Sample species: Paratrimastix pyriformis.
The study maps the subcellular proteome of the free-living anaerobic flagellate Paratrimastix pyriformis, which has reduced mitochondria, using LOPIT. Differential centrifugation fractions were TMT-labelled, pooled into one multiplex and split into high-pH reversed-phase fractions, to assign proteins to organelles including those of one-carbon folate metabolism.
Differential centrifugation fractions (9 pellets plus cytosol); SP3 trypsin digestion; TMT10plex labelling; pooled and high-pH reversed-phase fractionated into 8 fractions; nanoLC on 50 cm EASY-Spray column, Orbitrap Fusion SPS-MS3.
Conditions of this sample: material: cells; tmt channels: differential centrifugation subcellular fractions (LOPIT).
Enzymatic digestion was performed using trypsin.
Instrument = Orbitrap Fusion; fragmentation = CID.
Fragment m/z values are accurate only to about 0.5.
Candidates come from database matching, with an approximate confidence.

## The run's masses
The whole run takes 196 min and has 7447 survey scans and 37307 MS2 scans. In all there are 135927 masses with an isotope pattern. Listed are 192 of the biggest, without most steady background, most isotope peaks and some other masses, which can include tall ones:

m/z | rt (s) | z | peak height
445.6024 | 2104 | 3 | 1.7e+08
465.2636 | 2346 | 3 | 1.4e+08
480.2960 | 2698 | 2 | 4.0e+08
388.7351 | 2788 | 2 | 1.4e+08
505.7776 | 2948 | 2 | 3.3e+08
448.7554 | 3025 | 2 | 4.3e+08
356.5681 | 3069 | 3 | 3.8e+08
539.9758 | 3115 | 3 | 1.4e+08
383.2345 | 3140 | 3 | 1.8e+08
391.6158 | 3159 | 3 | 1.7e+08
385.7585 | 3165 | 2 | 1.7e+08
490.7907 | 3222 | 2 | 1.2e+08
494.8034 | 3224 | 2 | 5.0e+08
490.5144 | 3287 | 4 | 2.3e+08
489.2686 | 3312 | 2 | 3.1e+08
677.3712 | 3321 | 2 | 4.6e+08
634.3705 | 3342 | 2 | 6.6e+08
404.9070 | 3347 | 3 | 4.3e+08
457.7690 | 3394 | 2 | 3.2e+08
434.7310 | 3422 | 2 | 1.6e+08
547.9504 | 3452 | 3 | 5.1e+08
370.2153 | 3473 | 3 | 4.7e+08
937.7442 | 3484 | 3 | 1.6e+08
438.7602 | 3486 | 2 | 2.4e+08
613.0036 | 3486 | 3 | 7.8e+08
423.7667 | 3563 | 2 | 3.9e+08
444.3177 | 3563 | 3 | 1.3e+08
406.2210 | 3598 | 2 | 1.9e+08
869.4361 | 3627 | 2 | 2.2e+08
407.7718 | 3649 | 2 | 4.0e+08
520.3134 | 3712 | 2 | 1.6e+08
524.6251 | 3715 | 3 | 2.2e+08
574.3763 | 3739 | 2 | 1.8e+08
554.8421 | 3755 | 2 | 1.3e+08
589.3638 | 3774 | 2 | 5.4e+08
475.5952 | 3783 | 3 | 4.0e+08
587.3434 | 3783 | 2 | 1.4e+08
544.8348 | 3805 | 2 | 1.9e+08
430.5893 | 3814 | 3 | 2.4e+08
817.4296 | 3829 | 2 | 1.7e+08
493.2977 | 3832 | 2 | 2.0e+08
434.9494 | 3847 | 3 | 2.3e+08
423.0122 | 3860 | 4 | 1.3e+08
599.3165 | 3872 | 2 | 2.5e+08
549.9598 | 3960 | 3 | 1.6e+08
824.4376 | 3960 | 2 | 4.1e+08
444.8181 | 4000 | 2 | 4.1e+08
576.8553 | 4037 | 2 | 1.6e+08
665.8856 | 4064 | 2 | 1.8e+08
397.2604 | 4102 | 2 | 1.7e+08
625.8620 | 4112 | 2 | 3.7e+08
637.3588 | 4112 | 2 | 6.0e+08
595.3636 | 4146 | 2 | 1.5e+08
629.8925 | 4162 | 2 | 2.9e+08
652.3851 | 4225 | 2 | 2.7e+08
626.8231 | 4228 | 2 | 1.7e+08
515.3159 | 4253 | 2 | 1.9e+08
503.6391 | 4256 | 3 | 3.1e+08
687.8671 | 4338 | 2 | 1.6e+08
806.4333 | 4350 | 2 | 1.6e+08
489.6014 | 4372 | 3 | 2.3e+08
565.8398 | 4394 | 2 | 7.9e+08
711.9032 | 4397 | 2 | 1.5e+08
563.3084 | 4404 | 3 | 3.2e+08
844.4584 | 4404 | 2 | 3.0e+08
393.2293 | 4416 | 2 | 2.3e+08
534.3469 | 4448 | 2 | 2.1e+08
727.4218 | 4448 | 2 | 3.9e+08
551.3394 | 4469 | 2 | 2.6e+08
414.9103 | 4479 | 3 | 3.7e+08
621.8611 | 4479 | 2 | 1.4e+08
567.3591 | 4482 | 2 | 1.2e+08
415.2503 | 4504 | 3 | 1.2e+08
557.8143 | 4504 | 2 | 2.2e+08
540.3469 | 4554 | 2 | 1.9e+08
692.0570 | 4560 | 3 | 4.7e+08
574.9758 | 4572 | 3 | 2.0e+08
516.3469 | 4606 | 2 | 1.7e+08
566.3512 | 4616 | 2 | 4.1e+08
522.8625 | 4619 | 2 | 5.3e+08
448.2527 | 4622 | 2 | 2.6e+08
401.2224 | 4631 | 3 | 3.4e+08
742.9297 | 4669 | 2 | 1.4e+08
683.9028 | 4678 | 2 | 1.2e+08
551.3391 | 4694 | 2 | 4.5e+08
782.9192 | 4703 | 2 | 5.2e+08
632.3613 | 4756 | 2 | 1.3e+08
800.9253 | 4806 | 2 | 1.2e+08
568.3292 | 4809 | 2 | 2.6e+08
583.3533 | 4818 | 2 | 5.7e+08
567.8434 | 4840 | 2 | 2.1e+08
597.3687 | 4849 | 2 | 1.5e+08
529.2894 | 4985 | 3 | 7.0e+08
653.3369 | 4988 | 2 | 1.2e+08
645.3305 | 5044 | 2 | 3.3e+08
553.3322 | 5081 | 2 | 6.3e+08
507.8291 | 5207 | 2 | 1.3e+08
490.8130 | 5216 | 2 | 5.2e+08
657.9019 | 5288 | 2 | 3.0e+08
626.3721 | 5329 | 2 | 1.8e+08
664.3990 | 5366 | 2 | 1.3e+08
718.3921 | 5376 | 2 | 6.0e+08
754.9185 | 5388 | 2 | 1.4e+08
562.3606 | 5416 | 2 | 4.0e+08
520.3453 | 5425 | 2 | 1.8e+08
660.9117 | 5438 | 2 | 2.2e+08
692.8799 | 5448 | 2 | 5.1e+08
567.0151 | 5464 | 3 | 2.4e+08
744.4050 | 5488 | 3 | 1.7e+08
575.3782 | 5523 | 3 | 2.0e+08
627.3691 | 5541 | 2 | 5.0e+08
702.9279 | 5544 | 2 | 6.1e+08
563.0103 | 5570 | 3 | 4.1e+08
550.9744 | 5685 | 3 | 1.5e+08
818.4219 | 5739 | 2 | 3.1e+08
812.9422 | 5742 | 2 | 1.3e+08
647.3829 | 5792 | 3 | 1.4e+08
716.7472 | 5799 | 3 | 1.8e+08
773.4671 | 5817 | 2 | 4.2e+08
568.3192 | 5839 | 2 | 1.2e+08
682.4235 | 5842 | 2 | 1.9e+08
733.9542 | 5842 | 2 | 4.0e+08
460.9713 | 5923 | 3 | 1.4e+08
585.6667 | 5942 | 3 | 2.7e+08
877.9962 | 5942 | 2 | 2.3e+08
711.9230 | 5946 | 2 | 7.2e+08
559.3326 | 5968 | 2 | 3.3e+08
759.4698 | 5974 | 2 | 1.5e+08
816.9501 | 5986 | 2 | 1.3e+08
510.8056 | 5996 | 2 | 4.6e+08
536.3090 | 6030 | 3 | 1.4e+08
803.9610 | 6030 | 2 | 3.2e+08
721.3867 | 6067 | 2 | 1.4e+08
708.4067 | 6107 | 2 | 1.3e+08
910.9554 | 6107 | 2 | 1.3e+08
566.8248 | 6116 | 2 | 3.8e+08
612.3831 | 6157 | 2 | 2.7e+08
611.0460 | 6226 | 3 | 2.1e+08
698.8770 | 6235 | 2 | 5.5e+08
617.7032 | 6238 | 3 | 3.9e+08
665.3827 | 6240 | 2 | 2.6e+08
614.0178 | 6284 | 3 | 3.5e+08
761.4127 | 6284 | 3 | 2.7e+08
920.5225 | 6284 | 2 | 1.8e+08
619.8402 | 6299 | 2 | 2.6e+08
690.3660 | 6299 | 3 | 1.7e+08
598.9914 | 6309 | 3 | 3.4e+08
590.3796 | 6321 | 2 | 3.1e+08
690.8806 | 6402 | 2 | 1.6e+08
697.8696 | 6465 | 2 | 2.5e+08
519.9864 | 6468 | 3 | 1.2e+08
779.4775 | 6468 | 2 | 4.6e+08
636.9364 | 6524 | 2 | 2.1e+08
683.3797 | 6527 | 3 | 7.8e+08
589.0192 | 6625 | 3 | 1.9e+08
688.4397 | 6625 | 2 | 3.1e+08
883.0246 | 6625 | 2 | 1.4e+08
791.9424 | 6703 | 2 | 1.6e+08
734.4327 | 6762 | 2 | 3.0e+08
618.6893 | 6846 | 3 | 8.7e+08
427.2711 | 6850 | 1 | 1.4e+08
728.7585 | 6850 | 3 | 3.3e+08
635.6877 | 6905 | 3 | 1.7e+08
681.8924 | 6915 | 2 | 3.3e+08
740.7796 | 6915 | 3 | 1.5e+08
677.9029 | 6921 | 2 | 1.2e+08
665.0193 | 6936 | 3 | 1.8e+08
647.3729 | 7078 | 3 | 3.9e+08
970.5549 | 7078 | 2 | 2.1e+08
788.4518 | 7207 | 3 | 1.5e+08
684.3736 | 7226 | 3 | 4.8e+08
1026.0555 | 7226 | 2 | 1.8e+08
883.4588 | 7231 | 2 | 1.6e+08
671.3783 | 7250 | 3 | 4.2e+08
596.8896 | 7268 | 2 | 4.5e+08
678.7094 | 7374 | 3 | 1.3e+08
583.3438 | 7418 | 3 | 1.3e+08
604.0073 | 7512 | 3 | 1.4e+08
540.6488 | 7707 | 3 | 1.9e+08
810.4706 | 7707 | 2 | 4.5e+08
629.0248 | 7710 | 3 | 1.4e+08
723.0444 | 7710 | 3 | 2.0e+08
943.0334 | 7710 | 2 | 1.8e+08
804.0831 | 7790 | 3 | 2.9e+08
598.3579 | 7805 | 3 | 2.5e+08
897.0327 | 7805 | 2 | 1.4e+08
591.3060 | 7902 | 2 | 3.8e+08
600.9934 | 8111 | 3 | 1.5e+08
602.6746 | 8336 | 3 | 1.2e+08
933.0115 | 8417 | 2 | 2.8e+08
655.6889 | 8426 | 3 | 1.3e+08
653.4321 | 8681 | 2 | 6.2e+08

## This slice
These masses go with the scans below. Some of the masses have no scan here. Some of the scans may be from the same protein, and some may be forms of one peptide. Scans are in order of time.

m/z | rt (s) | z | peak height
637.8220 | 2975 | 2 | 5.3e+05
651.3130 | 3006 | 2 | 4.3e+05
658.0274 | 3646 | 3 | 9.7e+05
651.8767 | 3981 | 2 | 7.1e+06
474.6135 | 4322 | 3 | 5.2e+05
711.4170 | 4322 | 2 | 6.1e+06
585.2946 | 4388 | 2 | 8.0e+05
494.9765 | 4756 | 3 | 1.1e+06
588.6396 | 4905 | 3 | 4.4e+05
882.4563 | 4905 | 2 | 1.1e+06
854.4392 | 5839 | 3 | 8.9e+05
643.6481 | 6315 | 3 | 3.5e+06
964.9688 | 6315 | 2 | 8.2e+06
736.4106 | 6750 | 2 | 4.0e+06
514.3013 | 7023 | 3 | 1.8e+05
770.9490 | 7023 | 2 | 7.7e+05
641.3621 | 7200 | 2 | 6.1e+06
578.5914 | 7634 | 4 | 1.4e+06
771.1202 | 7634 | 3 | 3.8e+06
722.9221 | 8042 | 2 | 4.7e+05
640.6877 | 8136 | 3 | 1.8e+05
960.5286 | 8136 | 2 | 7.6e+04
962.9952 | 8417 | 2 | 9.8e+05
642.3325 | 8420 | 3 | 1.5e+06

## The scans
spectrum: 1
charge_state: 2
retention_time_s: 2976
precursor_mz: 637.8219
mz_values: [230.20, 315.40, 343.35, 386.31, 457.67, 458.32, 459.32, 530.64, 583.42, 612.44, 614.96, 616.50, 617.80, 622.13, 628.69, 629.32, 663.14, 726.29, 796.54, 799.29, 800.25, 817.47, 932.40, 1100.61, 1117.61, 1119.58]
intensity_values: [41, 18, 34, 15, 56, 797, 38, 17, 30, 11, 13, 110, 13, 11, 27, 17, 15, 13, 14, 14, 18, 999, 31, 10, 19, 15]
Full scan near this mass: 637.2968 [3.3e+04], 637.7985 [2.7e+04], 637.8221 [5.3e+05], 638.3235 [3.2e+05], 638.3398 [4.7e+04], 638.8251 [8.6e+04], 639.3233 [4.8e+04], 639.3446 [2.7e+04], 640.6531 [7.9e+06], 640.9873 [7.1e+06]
Fragment assignments: b1 343.35 | y9-H2O++ 457.67 | b2 458.32 | b2 isotope 459.32 | b4 612.44 | precursor-H2O++ 628.69 | b6 796.54 | y8 817.47 | y9 932.40 | b9 1100.61
Best candidate: [TMT6plex]-IDPGPSGC[Carbamidomethyl]SR 0.99
From: WD-repeat protein (PAPYR_6854, A0ABQ8UGU7)

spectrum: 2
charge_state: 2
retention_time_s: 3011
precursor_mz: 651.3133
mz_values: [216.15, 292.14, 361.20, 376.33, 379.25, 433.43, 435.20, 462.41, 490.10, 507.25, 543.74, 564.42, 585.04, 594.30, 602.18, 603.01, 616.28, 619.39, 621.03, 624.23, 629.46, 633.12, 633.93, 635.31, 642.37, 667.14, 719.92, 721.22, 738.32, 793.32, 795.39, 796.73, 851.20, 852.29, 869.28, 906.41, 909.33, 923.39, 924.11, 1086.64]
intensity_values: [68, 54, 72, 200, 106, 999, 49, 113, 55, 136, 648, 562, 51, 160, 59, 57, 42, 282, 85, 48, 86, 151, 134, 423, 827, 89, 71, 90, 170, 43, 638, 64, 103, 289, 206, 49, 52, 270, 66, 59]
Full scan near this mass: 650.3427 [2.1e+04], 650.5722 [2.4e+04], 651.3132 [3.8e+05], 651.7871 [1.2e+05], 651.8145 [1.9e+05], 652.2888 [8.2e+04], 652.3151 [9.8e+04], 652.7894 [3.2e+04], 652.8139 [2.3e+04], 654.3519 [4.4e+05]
Fragment assignments: b2 216.15 | b3-H2O 361.20 | y1 376.33 | b3 379.25 | y2 433.43 | y6++ 462.41 | b4-NH3 490.10 | b4 507.25 | y7++ 543.74 | y3 564.42 | y8++ 594.30 | y4 635.31 | precursor-H2O++ 642.37 | b5 667.14 | b6-NH3 721.22 | b6 738.32 | y5 795.39 | b7-H2O 851.20 | b7-NH3 852.29 | b7 869.28 | y6-NH3 906.41 | b8-NH3 909.33 | y6 923.39 | y7 1086.64
Best candidate: NTYQC[Carbamidomethyl]AMGK[TMT6plex] 0.99
From: DNA-directed RNA polymerase subunit beta (PAPYR_2188, A0ABQ8USS4)

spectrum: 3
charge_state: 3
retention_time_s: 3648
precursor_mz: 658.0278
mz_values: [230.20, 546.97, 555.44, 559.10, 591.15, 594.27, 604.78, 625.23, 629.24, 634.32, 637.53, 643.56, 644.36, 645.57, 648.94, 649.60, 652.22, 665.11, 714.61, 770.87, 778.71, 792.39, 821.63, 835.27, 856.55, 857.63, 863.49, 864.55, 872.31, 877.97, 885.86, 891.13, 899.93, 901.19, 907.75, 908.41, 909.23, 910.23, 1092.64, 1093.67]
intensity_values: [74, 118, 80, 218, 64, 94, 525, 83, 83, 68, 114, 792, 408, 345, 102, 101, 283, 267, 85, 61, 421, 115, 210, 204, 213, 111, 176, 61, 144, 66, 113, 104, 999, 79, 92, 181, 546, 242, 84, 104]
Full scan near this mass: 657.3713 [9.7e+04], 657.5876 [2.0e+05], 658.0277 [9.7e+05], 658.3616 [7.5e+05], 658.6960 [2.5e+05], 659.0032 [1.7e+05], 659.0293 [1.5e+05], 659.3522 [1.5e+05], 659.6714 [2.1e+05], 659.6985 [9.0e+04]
Fragment assignments: y9++ 555.44 | b9++ 559.10 | y10++ 591.15 | b4 634.32 | precursor-H2O+++ 652.22 | b11++ 665.11 | b12++ 714.61 | y14++ 770.87 | b13++ 778.71 | b6 792.39 | y15++ 821.63 | b14++ 835.27 | y7 856.55 | y7 isotope 857.63 | b7 863.49 | b7 isotope 864.55 | b15++ 899.93
Best candidate: [TMT6plex]-TTTTGTAPRPDVQLER 0.99
From: E3 ubiquitin-protein ligase (PAPYR_2311, A0ABQ8UQ38)

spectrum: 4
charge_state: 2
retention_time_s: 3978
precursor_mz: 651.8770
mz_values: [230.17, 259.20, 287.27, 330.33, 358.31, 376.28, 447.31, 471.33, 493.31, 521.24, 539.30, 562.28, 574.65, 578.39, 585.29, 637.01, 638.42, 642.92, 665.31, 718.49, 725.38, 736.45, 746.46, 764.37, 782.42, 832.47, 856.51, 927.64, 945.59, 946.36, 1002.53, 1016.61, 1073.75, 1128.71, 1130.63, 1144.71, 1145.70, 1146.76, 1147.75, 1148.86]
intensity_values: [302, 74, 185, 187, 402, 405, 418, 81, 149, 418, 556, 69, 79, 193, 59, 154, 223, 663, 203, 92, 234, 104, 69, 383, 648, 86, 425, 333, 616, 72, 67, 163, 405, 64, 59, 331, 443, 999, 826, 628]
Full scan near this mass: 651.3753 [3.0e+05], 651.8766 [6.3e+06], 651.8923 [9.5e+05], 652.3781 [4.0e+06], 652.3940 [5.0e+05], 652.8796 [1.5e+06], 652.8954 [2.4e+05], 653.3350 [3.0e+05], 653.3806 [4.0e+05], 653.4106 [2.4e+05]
Fragment assignments: a1 259.20 | b1 287.27 | a2 330.33 | b2 358.31 | y1 376.28 | a3 493.31 | b3 521.24 | y2 539.30 | b4 578.39 | y3 638.42 | precursor-H2O++ 642.92 | b5 665.31 | y4 725.38 | a6 736.45 | b6-H2O 746.46 | b6 764.37 | y5 782.42 | b7 927.64 | y6 945.59 | y7 1016.61
Best candidate: [TMT6plex]-GAYGSVYK[TMT6plex] 0.99
From: non-specific serine/threonine protein kinase (PAPYR_1195, A0ABQ8UVB0)

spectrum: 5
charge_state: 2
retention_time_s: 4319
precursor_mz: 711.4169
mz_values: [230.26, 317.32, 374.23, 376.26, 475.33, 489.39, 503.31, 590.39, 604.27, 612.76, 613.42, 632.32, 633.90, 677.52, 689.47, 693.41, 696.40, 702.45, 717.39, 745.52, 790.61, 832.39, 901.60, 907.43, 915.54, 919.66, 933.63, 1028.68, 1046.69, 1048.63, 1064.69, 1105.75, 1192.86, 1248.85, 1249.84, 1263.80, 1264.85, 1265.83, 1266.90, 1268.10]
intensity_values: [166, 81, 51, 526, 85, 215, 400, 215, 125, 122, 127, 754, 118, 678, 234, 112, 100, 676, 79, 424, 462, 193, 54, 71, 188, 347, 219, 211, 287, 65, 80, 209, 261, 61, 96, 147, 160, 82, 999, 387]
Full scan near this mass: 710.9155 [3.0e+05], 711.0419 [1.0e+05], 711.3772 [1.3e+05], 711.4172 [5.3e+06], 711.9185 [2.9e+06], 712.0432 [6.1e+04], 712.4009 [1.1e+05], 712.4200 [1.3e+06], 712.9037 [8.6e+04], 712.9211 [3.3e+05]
Fragment assignments: b1 317.32 | b2 374.23 | y1 376.26 | a3 475.33 | y2 489.39 | b3 503.31 | y3 590.39 | b4 632.32 | y4 677.52 | precursor-H2O++ 702.45 | a5 717.39 | b5 745.52 | y5 790.61 | b6 832.39 | y6-H2O 901.60 | b7-H2O 915.54 | y6 919.66 | b7 933.63 | b8-H2O 1028.68 | b8 1046.69 | y7 1048.63 | y8 1105.75
Best candidate: [TMT6plex]-SGEEISTIK[TMT6plex] 0.99
From: DNA-directed RNA polymerase subunit beta (PAPYR_2188, A0ABQ8USS4)

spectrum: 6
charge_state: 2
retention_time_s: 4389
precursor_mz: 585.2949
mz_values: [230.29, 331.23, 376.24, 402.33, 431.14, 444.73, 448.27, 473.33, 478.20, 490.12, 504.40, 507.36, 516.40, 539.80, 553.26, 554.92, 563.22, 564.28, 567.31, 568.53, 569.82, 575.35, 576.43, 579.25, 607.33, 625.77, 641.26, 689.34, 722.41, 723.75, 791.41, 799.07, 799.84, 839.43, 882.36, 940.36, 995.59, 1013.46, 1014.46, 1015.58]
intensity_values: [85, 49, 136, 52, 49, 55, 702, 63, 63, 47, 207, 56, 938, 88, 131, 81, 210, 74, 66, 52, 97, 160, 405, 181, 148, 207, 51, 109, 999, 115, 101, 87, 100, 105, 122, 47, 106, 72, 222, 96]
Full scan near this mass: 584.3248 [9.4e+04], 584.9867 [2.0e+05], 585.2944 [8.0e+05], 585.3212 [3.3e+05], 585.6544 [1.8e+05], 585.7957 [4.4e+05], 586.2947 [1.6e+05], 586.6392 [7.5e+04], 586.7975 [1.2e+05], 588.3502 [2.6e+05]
Fragment assignments: b1 331.23 | y3-NH3 431.14 | y3 448.27 | b2 478.20 | y4 563.22 | y4 isotope 564.28 | precursor-H2O++ 576.43 | a3 579.25 | b3 607.33 | b4 722.41 | y6 839.43 | b5 882.36 | b6 995.59
Best candidate: [TMT6plex]-TFEDC[Carbamidomethyl]LR 0.99
From: DNA-directed RNA polymerase subunit beta (PAPYR_2188, A0ABQ8USS4)

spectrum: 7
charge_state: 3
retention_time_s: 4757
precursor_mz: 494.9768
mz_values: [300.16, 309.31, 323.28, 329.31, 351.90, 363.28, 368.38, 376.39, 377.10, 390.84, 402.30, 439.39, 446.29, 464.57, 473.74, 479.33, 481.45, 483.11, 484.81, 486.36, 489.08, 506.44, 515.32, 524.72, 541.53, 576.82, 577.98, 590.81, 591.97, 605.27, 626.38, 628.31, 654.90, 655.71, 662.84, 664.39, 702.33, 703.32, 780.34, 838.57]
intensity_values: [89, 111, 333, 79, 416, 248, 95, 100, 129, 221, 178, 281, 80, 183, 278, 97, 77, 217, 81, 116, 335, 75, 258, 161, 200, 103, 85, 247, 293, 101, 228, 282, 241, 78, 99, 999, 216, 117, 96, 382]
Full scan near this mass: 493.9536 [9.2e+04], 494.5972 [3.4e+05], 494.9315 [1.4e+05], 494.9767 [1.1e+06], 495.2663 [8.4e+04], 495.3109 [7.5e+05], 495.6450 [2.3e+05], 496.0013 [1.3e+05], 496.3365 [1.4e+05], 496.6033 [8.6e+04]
Fragment assignments: b3++ 323.28 | b1 329.31 | y4 402.30 | b6++ 484.81 | y5 515.32 | b7++ 541.53 | b8++ 590.81 | b9++ 626.38 | y6 or b3-NH3 628.31 | b10++ 654.90 | y8 838.57
Best candidate: [TMT6plex]-VC[Carbamidomethyl]RPLIIVAGR 0.99
From: DNA-directed RNA polymerase subunit beta (PAPYR_2188, A0ABQ8USS4)

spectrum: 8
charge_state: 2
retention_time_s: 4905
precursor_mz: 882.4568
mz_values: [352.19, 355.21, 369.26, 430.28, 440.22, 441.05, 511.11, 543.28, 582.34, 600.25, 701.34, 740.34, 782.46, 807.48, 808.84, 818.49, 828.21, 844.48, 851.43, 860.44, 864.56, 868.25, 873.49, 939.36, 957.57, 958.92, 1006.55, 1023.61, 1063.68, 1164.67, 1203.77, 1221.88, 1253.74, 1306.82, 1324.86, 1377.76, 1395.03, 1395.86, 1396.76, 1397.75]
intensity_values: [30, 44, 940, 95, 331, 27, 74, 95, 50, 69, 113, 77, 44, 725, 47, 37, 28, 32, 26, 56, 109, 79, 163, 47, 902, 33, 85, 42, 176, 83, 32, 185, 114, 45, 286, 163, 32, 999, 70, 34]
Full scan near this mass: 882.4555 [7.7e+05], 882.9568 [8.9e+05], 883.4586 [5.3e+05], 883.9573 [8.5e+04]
Fragment assignments: y3-NH3 352.19 | b4-H2O 355.21 | y3 369.26 | b5 430.28 | y4 440.22 | y4 isotope 441.05 | y5 511.11 | b6 543.28 | b7 600.25 | b8 701.34 | b9-H2O 740.34 | y17++ 782.46 | y8 807.48 | y9-H2O 860.44 | precursor-H2O++ 873.49 | b11-H2O 939.36 | b11 957.57 | y10 1006.55 | y11 1063.68 | y12 1164.67 | y13-H2O 1203.77 | y13 1221.88 | b14 1253.74 | b15-H2O 1306.82 | b15 1324.86 | b16-H2O 1377.76 | b16 1395.86 | b16 isotope 1396.76
Best candidate: [Acetyl]-SATAGLGTGQAPQAAAPPR 0.99
From: DNA-directed RNA polymerase subunit beta (PAPYR_2188, A0ABQ8USS4)

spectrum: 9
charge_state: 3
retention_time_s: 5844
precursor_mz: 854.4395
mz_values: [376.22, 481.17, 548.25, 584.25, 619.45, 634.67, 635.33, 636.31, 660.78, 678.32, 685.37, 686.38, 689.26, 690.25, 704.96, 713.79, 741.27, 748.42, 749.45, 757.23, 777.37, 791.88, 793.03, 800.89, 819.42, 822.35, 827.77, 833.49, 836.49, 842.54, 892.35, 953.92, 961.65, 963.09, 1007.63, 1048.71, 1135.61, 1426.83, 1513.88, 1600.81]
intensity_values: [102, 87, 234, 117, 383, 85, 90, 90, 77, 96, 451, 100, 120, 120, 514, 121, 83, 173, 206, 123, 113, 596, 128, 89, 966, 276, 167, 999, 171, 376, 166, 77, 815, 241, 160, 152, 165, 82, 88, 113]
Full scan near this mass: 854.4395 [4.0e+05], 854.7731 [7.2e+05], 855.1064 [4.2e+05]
Fragment assignments: y1 376.22 | y3 548.25 | y4 619.45 | b11++ 678.32 | b5 685.37 | b5 isotope 686.38 | y5 690.25 | b12-H2O++ 704.96 | b12++ 713.79 | b13-H2O++ 748.42 | b13++ 757.23 | y6 777.37 | b14-H2O++ 791.88 | b14++ 800.89 | y15++ 833.49 | y8 961.65 | b18-H2O++ 963.09 | b19++ 1007.63 | y9 1048.71 | y10 1135.61 | b12 1426.83 | b13 1513.88 | b14 1600.81
Best candidate: [TMT6plex]-AAELAPLDEESASSPSSAAGDK[TMT6plex] 0.90
From: E3 ubiquitin-protein ligase (PAPYR_2311, A0ABQ8UQ38)

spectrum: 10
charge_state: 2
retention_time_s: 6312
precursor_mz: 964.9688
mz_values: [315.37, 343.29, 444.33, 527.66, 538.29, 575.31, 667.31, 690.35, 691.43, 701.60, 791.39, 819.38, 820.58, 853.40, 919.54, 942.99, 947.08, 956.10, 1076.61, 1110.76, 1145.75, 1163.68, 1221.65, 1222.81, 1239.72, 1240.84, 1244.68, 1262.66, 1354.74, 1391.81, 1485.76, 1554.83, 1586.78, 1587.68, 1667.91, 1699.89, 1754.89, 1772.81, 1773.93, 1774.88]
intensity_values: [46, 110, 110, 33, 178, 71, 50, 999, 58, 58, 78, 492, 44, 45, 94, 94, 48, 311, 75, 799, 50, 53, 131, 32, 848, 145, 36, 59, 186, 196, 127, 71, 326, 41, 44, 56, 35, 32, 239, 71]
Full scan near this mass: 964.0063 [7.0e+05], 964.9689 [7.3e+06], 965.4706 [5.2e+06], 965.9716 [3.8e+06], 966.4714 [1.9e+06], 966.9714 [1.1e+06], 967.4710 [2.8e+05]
Fragment assignments: a1 315.37 | b1 343.29 | b2 444.33 | y4 538.29 | b3 575.31 | y5 667.31 | b4 690.35 | b4 isotope 691.43 | a5 791.39 | b5 819.38 | y7 853.40 | precursor-H2O++ 956.10 | b7 1076.61 | y9 1110.76 | b8-H2O 1145.75 | b8 1163.68 | y10-H2O 1221.65 | y10-H2O isotope 1222.81 | y10 1239.72 | y10 isotope 1240.84 | b9-H2O 1244.68 | b9 1262.66 | y11 1354.74 | b10 1391.81 | y12 1485.76 | b11 1554.83 | y13 1586.78 | y13 isotope 1587.68 | b12 1667.91 | b13 1754.89
Best candidate: [TMT6plex]-LTMDEPC[Carbamidomethyl]SVEYISR 0.99
From: Proteasome subunit alpha type (PAPYR_8417, A0ABQ8UFB7)

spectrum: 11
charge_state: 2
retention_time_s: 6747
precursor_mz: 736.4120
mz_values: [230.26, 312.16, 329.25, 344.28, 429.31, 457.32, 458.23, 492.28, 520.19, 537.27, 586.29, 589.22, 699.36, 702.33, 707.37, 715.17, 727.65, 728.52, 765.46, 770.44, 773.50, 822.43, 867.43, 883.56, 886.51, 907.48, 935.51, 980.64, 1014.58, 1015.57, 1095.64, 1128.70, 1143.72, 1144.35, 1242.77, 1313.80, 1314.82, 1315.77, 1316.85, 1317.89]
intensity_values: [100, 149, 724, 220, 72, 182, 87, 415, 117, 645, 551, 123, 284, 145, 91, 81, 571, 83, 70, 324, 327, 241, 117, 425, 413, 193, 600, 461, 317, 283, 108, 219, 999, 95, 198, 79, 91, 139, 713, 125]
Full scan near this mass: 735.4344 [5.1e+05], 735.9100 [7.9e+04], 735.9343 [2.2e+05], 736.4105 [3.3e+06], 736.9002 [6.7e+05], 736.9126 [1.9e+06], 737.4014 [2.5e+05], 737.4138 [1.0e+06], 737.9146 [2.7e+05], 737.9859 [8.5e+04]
Fragment assignments: y3-NH3 312.16 | y3 329.25 | b1 344.28 | a2 429.31 | b2 457.32 | y4 458.23 | b3 586.29 | y5 589.22 | b4 699.36 | y6 702.33 | precursor-H2O++ 727.65 | b5 770.44 | y7 773.50 | b6 883.56 | y8 886.51 | b7 1014.58 | y9 1015.57 | y10 1128.70 | b8 1143.72
Best candidate: [TMT6plex]-NLEIALMEPGR 0.99
From: Proteasome subunit alpha type (PAPYR_8417, A0ABQ8UFB7)

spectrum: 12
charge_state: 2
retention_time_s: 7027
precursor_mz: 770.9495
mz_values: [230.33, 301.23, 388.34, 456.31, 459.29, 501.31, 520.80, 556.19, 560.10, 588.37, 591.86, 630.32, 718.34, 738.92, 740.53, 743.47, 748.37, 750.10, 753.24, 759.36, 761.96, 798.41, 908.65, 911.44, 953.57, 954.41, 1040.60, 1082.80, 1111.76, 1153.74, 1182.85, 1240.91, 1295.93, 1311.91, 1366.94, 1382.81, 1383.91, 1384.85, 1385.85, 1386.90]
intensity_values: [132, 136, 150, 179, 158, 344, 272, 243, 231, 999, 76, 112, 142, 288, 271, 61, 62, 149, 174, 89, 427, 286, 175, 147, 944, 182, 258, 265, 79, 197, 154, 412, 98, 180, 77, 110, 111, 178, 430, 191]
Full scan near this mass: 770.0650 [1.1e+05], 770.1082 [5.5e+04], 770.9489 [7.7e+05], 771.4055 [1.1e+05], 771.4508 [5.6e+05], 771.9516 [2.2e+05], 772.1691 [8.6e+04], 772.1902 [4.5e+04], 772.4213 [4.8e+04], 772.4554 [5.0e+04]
Fragment assignments: b1 301.23 | b2 388.34 | b3 459.29 | y5 501.31 | b4 588.37 | b10++ 591.86 | y6 630.32 | y7 743.47 | precursor-H2O++ 761.96 | b6 798.41 | b7 911.44 | y9 953.57 | y9 isotope 954.41 | b8 1040.60 | y10 1082.80 | b9 1111.76 | y11 1153.74 | y12 1240.91 | b11 1295.93 | b12 1366.94
Best candidate: [TMT6plex]-ASAEPLLEAALAR 0.99
From: E3 ubiquitin-protein ligase (PAPYR_2311, A0ABQ8UQ38)

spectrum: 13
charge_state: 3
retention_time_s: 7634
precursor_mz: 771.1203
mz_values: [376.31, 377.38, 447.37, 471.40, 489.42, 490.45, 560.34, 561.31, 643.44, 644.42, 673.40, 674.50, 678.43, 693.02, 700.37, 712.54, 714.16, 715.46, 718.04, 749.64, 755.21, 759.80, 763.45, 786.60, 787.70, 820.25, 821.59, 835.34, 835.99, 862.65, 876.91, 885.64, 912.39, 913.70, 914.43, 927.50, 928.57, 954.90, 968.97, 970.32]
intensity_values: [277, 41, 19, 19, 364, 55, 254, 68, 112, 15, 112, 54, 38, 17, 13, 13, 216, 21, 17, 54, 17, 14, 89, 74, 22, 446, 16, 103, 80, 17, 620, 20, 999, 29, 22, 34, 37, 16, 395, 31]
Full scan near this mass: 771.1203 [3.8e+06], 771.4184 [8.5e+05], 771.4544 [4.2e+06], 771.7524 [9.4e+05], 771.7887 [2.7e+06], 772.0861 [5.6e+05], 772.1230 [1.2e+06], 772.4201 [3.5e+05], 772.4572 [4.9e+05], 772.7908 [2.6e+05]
Fragment assignments: y1 376.31 | y1 isotope 377.38 | y2 489.42 | y2 isotope 490.45 | y3 560.34 | y3 isotope 561.31 | y4 673.40 | y4 isotope 674.50 | b10++ 678.43 | b4 700.37 | b11++ 714.16 | y12++ 749.64 | b12++ 763.45 | y5 786.60 | y5 isotope 787.70 | b13++ 820.25 | b14++ 876.91 | y6 885.64 | b15++ 912.39 | b6 927.50 | b16++ 968.97
Best candidate: [TMT6plex]-HYVANLPTDDAVLLALK[TMT6plex] 0.99
From: Proteasome subunit alpha type (PAPYR_8417, A0ABQ8UFB7)

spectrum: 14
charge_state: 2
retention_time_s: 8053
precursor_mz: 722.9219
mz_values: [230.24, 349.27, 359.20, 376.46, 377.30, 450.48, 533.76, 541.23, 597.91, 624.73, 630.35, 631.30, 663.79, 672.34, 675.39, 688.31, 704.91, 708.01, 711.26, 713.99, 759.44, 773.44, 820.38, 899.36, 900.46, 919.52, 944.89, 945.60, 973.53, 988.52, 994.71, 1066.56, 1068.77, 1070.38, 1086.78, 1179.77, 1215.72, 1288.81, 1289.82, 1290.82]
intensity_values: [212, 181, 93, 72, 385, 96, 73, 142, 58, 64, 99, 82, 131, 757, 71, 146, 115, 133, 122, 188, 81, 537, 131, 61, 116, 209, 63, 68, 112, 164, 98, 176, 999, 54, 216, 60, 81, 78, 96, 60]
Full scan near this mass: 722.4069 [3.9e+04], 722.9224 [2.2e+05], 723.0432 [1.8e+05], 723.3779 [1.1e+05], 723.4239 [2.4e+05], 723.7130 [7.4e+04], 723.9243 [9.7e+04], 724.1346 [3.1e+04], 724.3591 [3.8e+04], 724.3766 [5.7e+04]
Fragment assignments: a1 349.27 | y3 359.20 | b1 377.30 | a4 630.35 | y6 672.34 | precursor-H2O++ 713.99 | b5 773.44 | y8 900.46 | a7 945.60 | b7 973.53 | y10 1068.77 | b8 1086.78
Best candidate: [TMT6plex]-FPAIDSLIPSR 0.80; or [TMT6plex]-FPALDSLLPSR 0.15
Mass alone cannot separate the I and L versions.
From: Uncharacterized protein (PAPYR_7940, A0ABQ8UBR1)

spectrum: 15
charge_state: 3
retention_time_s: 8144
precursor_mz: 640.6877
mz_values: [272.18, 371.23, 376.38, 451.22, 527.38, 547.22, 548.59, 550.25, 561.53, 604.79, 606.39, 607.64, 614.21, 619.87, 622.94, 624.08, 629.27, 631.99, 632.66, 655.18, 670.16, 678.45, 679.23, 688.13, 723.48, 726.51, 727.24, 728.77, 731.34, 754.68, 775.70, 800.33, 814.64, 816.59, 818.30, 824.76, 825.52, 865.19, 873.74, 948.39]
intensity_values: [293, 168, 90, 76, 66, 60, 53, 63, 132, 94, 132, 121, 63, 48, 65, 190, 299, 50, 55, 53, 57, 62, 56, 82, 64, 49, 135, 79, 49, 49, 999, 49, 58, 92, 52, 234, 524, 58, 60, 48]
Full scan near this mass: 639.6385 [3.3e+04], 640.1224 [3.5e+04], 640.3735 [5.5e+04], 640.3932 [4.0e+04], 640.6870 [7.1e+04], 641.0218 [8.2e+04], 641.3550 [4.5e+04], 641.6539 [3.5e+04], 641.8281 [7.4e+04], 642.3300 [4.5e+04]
Fragment assignments: y2 272.18 | y3 371.23 | b11++ 775.70 | y7 818.30 | b12++ 824.76
Best candidate: [TMT6plex]-LLFQELESM[Oxidation]NVVPR 0.90
From: DNA-directed RNA polymerase subunit beta (PAPYR_2188, A0ABQ8USS4)

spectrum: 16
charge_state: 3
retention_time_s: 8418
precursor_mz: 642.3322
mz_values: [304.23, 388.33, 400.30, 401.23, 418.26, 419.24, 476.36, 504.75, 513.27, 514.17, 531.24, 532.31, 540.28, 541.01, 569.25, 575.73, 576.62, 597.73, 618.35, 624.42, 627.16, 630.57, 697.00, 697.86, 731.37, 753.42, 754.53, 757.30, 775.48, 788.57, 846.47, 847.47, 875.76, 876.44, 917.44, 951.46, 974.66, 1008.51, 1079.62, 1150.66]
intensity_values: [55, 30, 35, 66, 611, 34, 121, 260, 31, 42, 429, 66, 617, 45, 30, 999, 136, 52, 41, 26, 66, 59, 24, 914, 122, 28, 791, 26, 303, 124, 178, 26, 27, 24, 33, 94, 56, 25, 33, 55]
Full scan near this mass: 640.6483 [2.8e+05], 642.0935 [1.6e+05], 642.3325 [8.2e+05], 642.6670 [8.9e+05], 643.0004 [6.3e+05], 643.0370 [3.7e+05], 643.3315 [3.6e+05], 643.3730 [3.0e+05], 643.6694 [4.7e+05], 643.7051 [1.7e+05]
Fragment assignments: y2 304.23 | y6++ 388.33 | y3-H2O 400.30 | y3-NH3 401.23 | y3 418.26 | y3 isotope 419.24 | b6++ 476.36 | b7++ 504.75 | y4-H2O 513.27 | y4 531.24 | y4 isotope 532.31 | b8++ 540.28 | y10++ 569.25 | b9++ 575.73 | y11++ 597.73 | b3 618.35 | b11++ 697.86 | b4 731.37 | b12++ 754.53 | y6 775.48 | b5 788.57 | y7 846.47 | y7 isotope 847.47 | y8 917.44 | b6 951.46 | y9 974.66 | b7 1008.51 | b8 1079.62 | b9 1150.66
Best candidate: [TMT6plex]-DC[Carbamidomethyl]LIGYGAAMLLNER 0.99
From: DNA-directed RNA polymerase subunit beta (PAPYR_2188, A0ABQ8USS4)

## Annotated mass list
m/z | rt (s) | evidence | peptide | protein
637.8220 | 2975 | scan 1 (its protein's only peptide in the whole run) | [TMT6plex]-IDPGPSGC[Carbamidomethyl]SR | WD-repeat protein (A0ABQ8UGU7) (rests on one peptide)
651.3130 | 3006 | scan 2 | NTYQC[Carbamidomethyl]AMGK[TMT6plex] | DNA-directed RNA polymerase subunit beta (A0ABQ8USS4)
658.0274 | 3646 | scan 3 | [TMT6plex]-TTTTGTAPRPDVQLER | E3 ubiquitin-protein ligase (A0ABQ8UQ38)
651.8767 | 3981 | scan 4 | [TMT6plex]-GAYGSVYK[TMT6plex] | non-specific serine/threonine protein kinase (A0ABQ8UVB0)
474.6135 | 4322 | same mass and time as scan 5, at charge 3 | [TMT6plex]-SGEEISTIK[TMT6plex] | DNA-directed RNA polymerase subunit beta (A0ABQ8USS4)
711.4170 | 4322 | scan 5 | [TMT6plex]-SGEEISTIK[TMT6plex] | DNA-directed RNA polymerase subunit beta (A0ABQ8USS4)
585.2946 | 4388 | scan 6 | [TMT6plex]-TFEDC[Carbamidomethyl]LR | DNA-directed RNA polymerase subunit beta (A0ABQ8USS4)
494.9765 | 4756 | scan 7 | [TMT6plex]-VC[Carbamidomethyl]RPLIIVAGR | DNA-directed RNA polymerase subunit beta (A0ABQ8USS4)
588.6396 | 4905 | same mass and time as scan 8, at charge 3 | [Acetyl]-SATAGLGTGQAPQAAAPPR | DNA-directed RNA polymerase subunit beta (A0ABQ8USS4)
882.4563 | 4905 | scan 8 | [Acetyl]-SATAGLGTGQAPQAAAPPR | DNA-directed RNA polymerase subunit beta (A0ABQ8USS4)
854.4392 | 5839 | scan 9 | [TMT6plex]-AAELAPLDEESASSPSSAAGDK[TMT6plex] | E3 ubiquitin-protein ligase (A0ABQ8UQ38)
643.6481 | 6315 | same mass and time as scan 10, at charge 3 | [TMT6plex]-LTMDEPC[Carbamidomethyl]SVEYISR | Proteasome subunit alpha type (A0ABQ8UFB7)
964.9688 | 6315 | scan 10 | [TMT6plex]-LTMDEPC[Carbamidomethyl]SVEYISR | Proteasome subunit alpha type (A0ABQ8UFB7)
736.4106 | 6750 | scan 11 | [TMT6plex]-NLEIALMEPGR | Proteasome subunit alpha type (A0ABQ8UFB7)
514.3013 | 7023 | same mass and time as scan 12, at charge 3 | [TMT6plex]-ASAEPLLEAALAR | E3 ubiquitin-protein ligase (A0ABQ8UQ38)
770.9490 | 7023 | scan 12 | [TMT6plex]-ASAEPLLEAALAR | E3 ubiquitin-protein ligase (A0ABQ8UQ38)
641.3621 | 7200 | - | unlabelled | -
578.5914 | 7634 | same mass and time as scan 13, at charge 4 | [TMT6plex]-HYVANLPTDDAVLLALK[TMT6plex] | Proteasome subunit alpha type (A0ABQ8UFB7)
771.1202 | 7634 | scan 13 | [TMT6plex]-HYVANLPTDDAVLLALK[TMT6plex] | Proteasome subunit alpha type (A0ABQ8UFB7)
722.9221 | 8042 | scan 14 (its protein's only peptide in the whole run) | [TMT6plex]-FPAIDSLIPSR (I or L uncertain) | Uncharacterized protein (A0ABQ8UBR1) (rests on one peptide)
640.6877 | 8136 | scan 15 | [TMT6plex]-LLFQELESM[Oxidation]NVVPR | DNA-directed RNA polymerase subunit beta (A0ABQ8USS4)
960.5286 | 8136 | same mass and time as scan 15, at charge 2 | [TMT6plex]-LLFQELESM[Oxidation]NVVPR | DNA-directed RNA polymerase subunit beta (A0ABQ8USS4)
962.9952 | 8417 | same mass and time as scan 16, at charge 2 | [TMT6plex]-DC[Carbamidomethyl]LIGYGAAMLLNER | DNA-directed RNA polymerase subunit beta (A0ABQ8USS4)
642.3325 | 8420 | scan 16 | [TMT6plex]-DC[Carbamidomethyl]LIGYGAAMLLNER | DNA-directed RNA polymerase subunit beta (A0ABQ8USS4)

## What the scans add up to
- Scans 2, 5, 6, 7, 8, 15 and 16: 7 peptides of DNA-directed RNA polymerase subunit beta (PAPYR_2188, A0ABQ8USS4). These scans cover residues 2-20, 580-590, 608-614, 671-679, 1042-1056, 1086-1094 and 1101-1114 of its 1120 residues.
- Scans 3, 9 and 12: 3 peptides of E3 ubiquitin-protein ligase (PAPYR_2311, A0ABQ8UQ38). These scans cover residues 1081-1096, 1461-1482 and 2078-2090 of its 2555 residues.
- Scans 10, 11 and 13: 3 peptides of Proteasome subunit alpha type (PAPYR_8417, A0ABQ8UFB7). These scans cover residues 97-110, 176-192 and 204-214 of its 276 residues.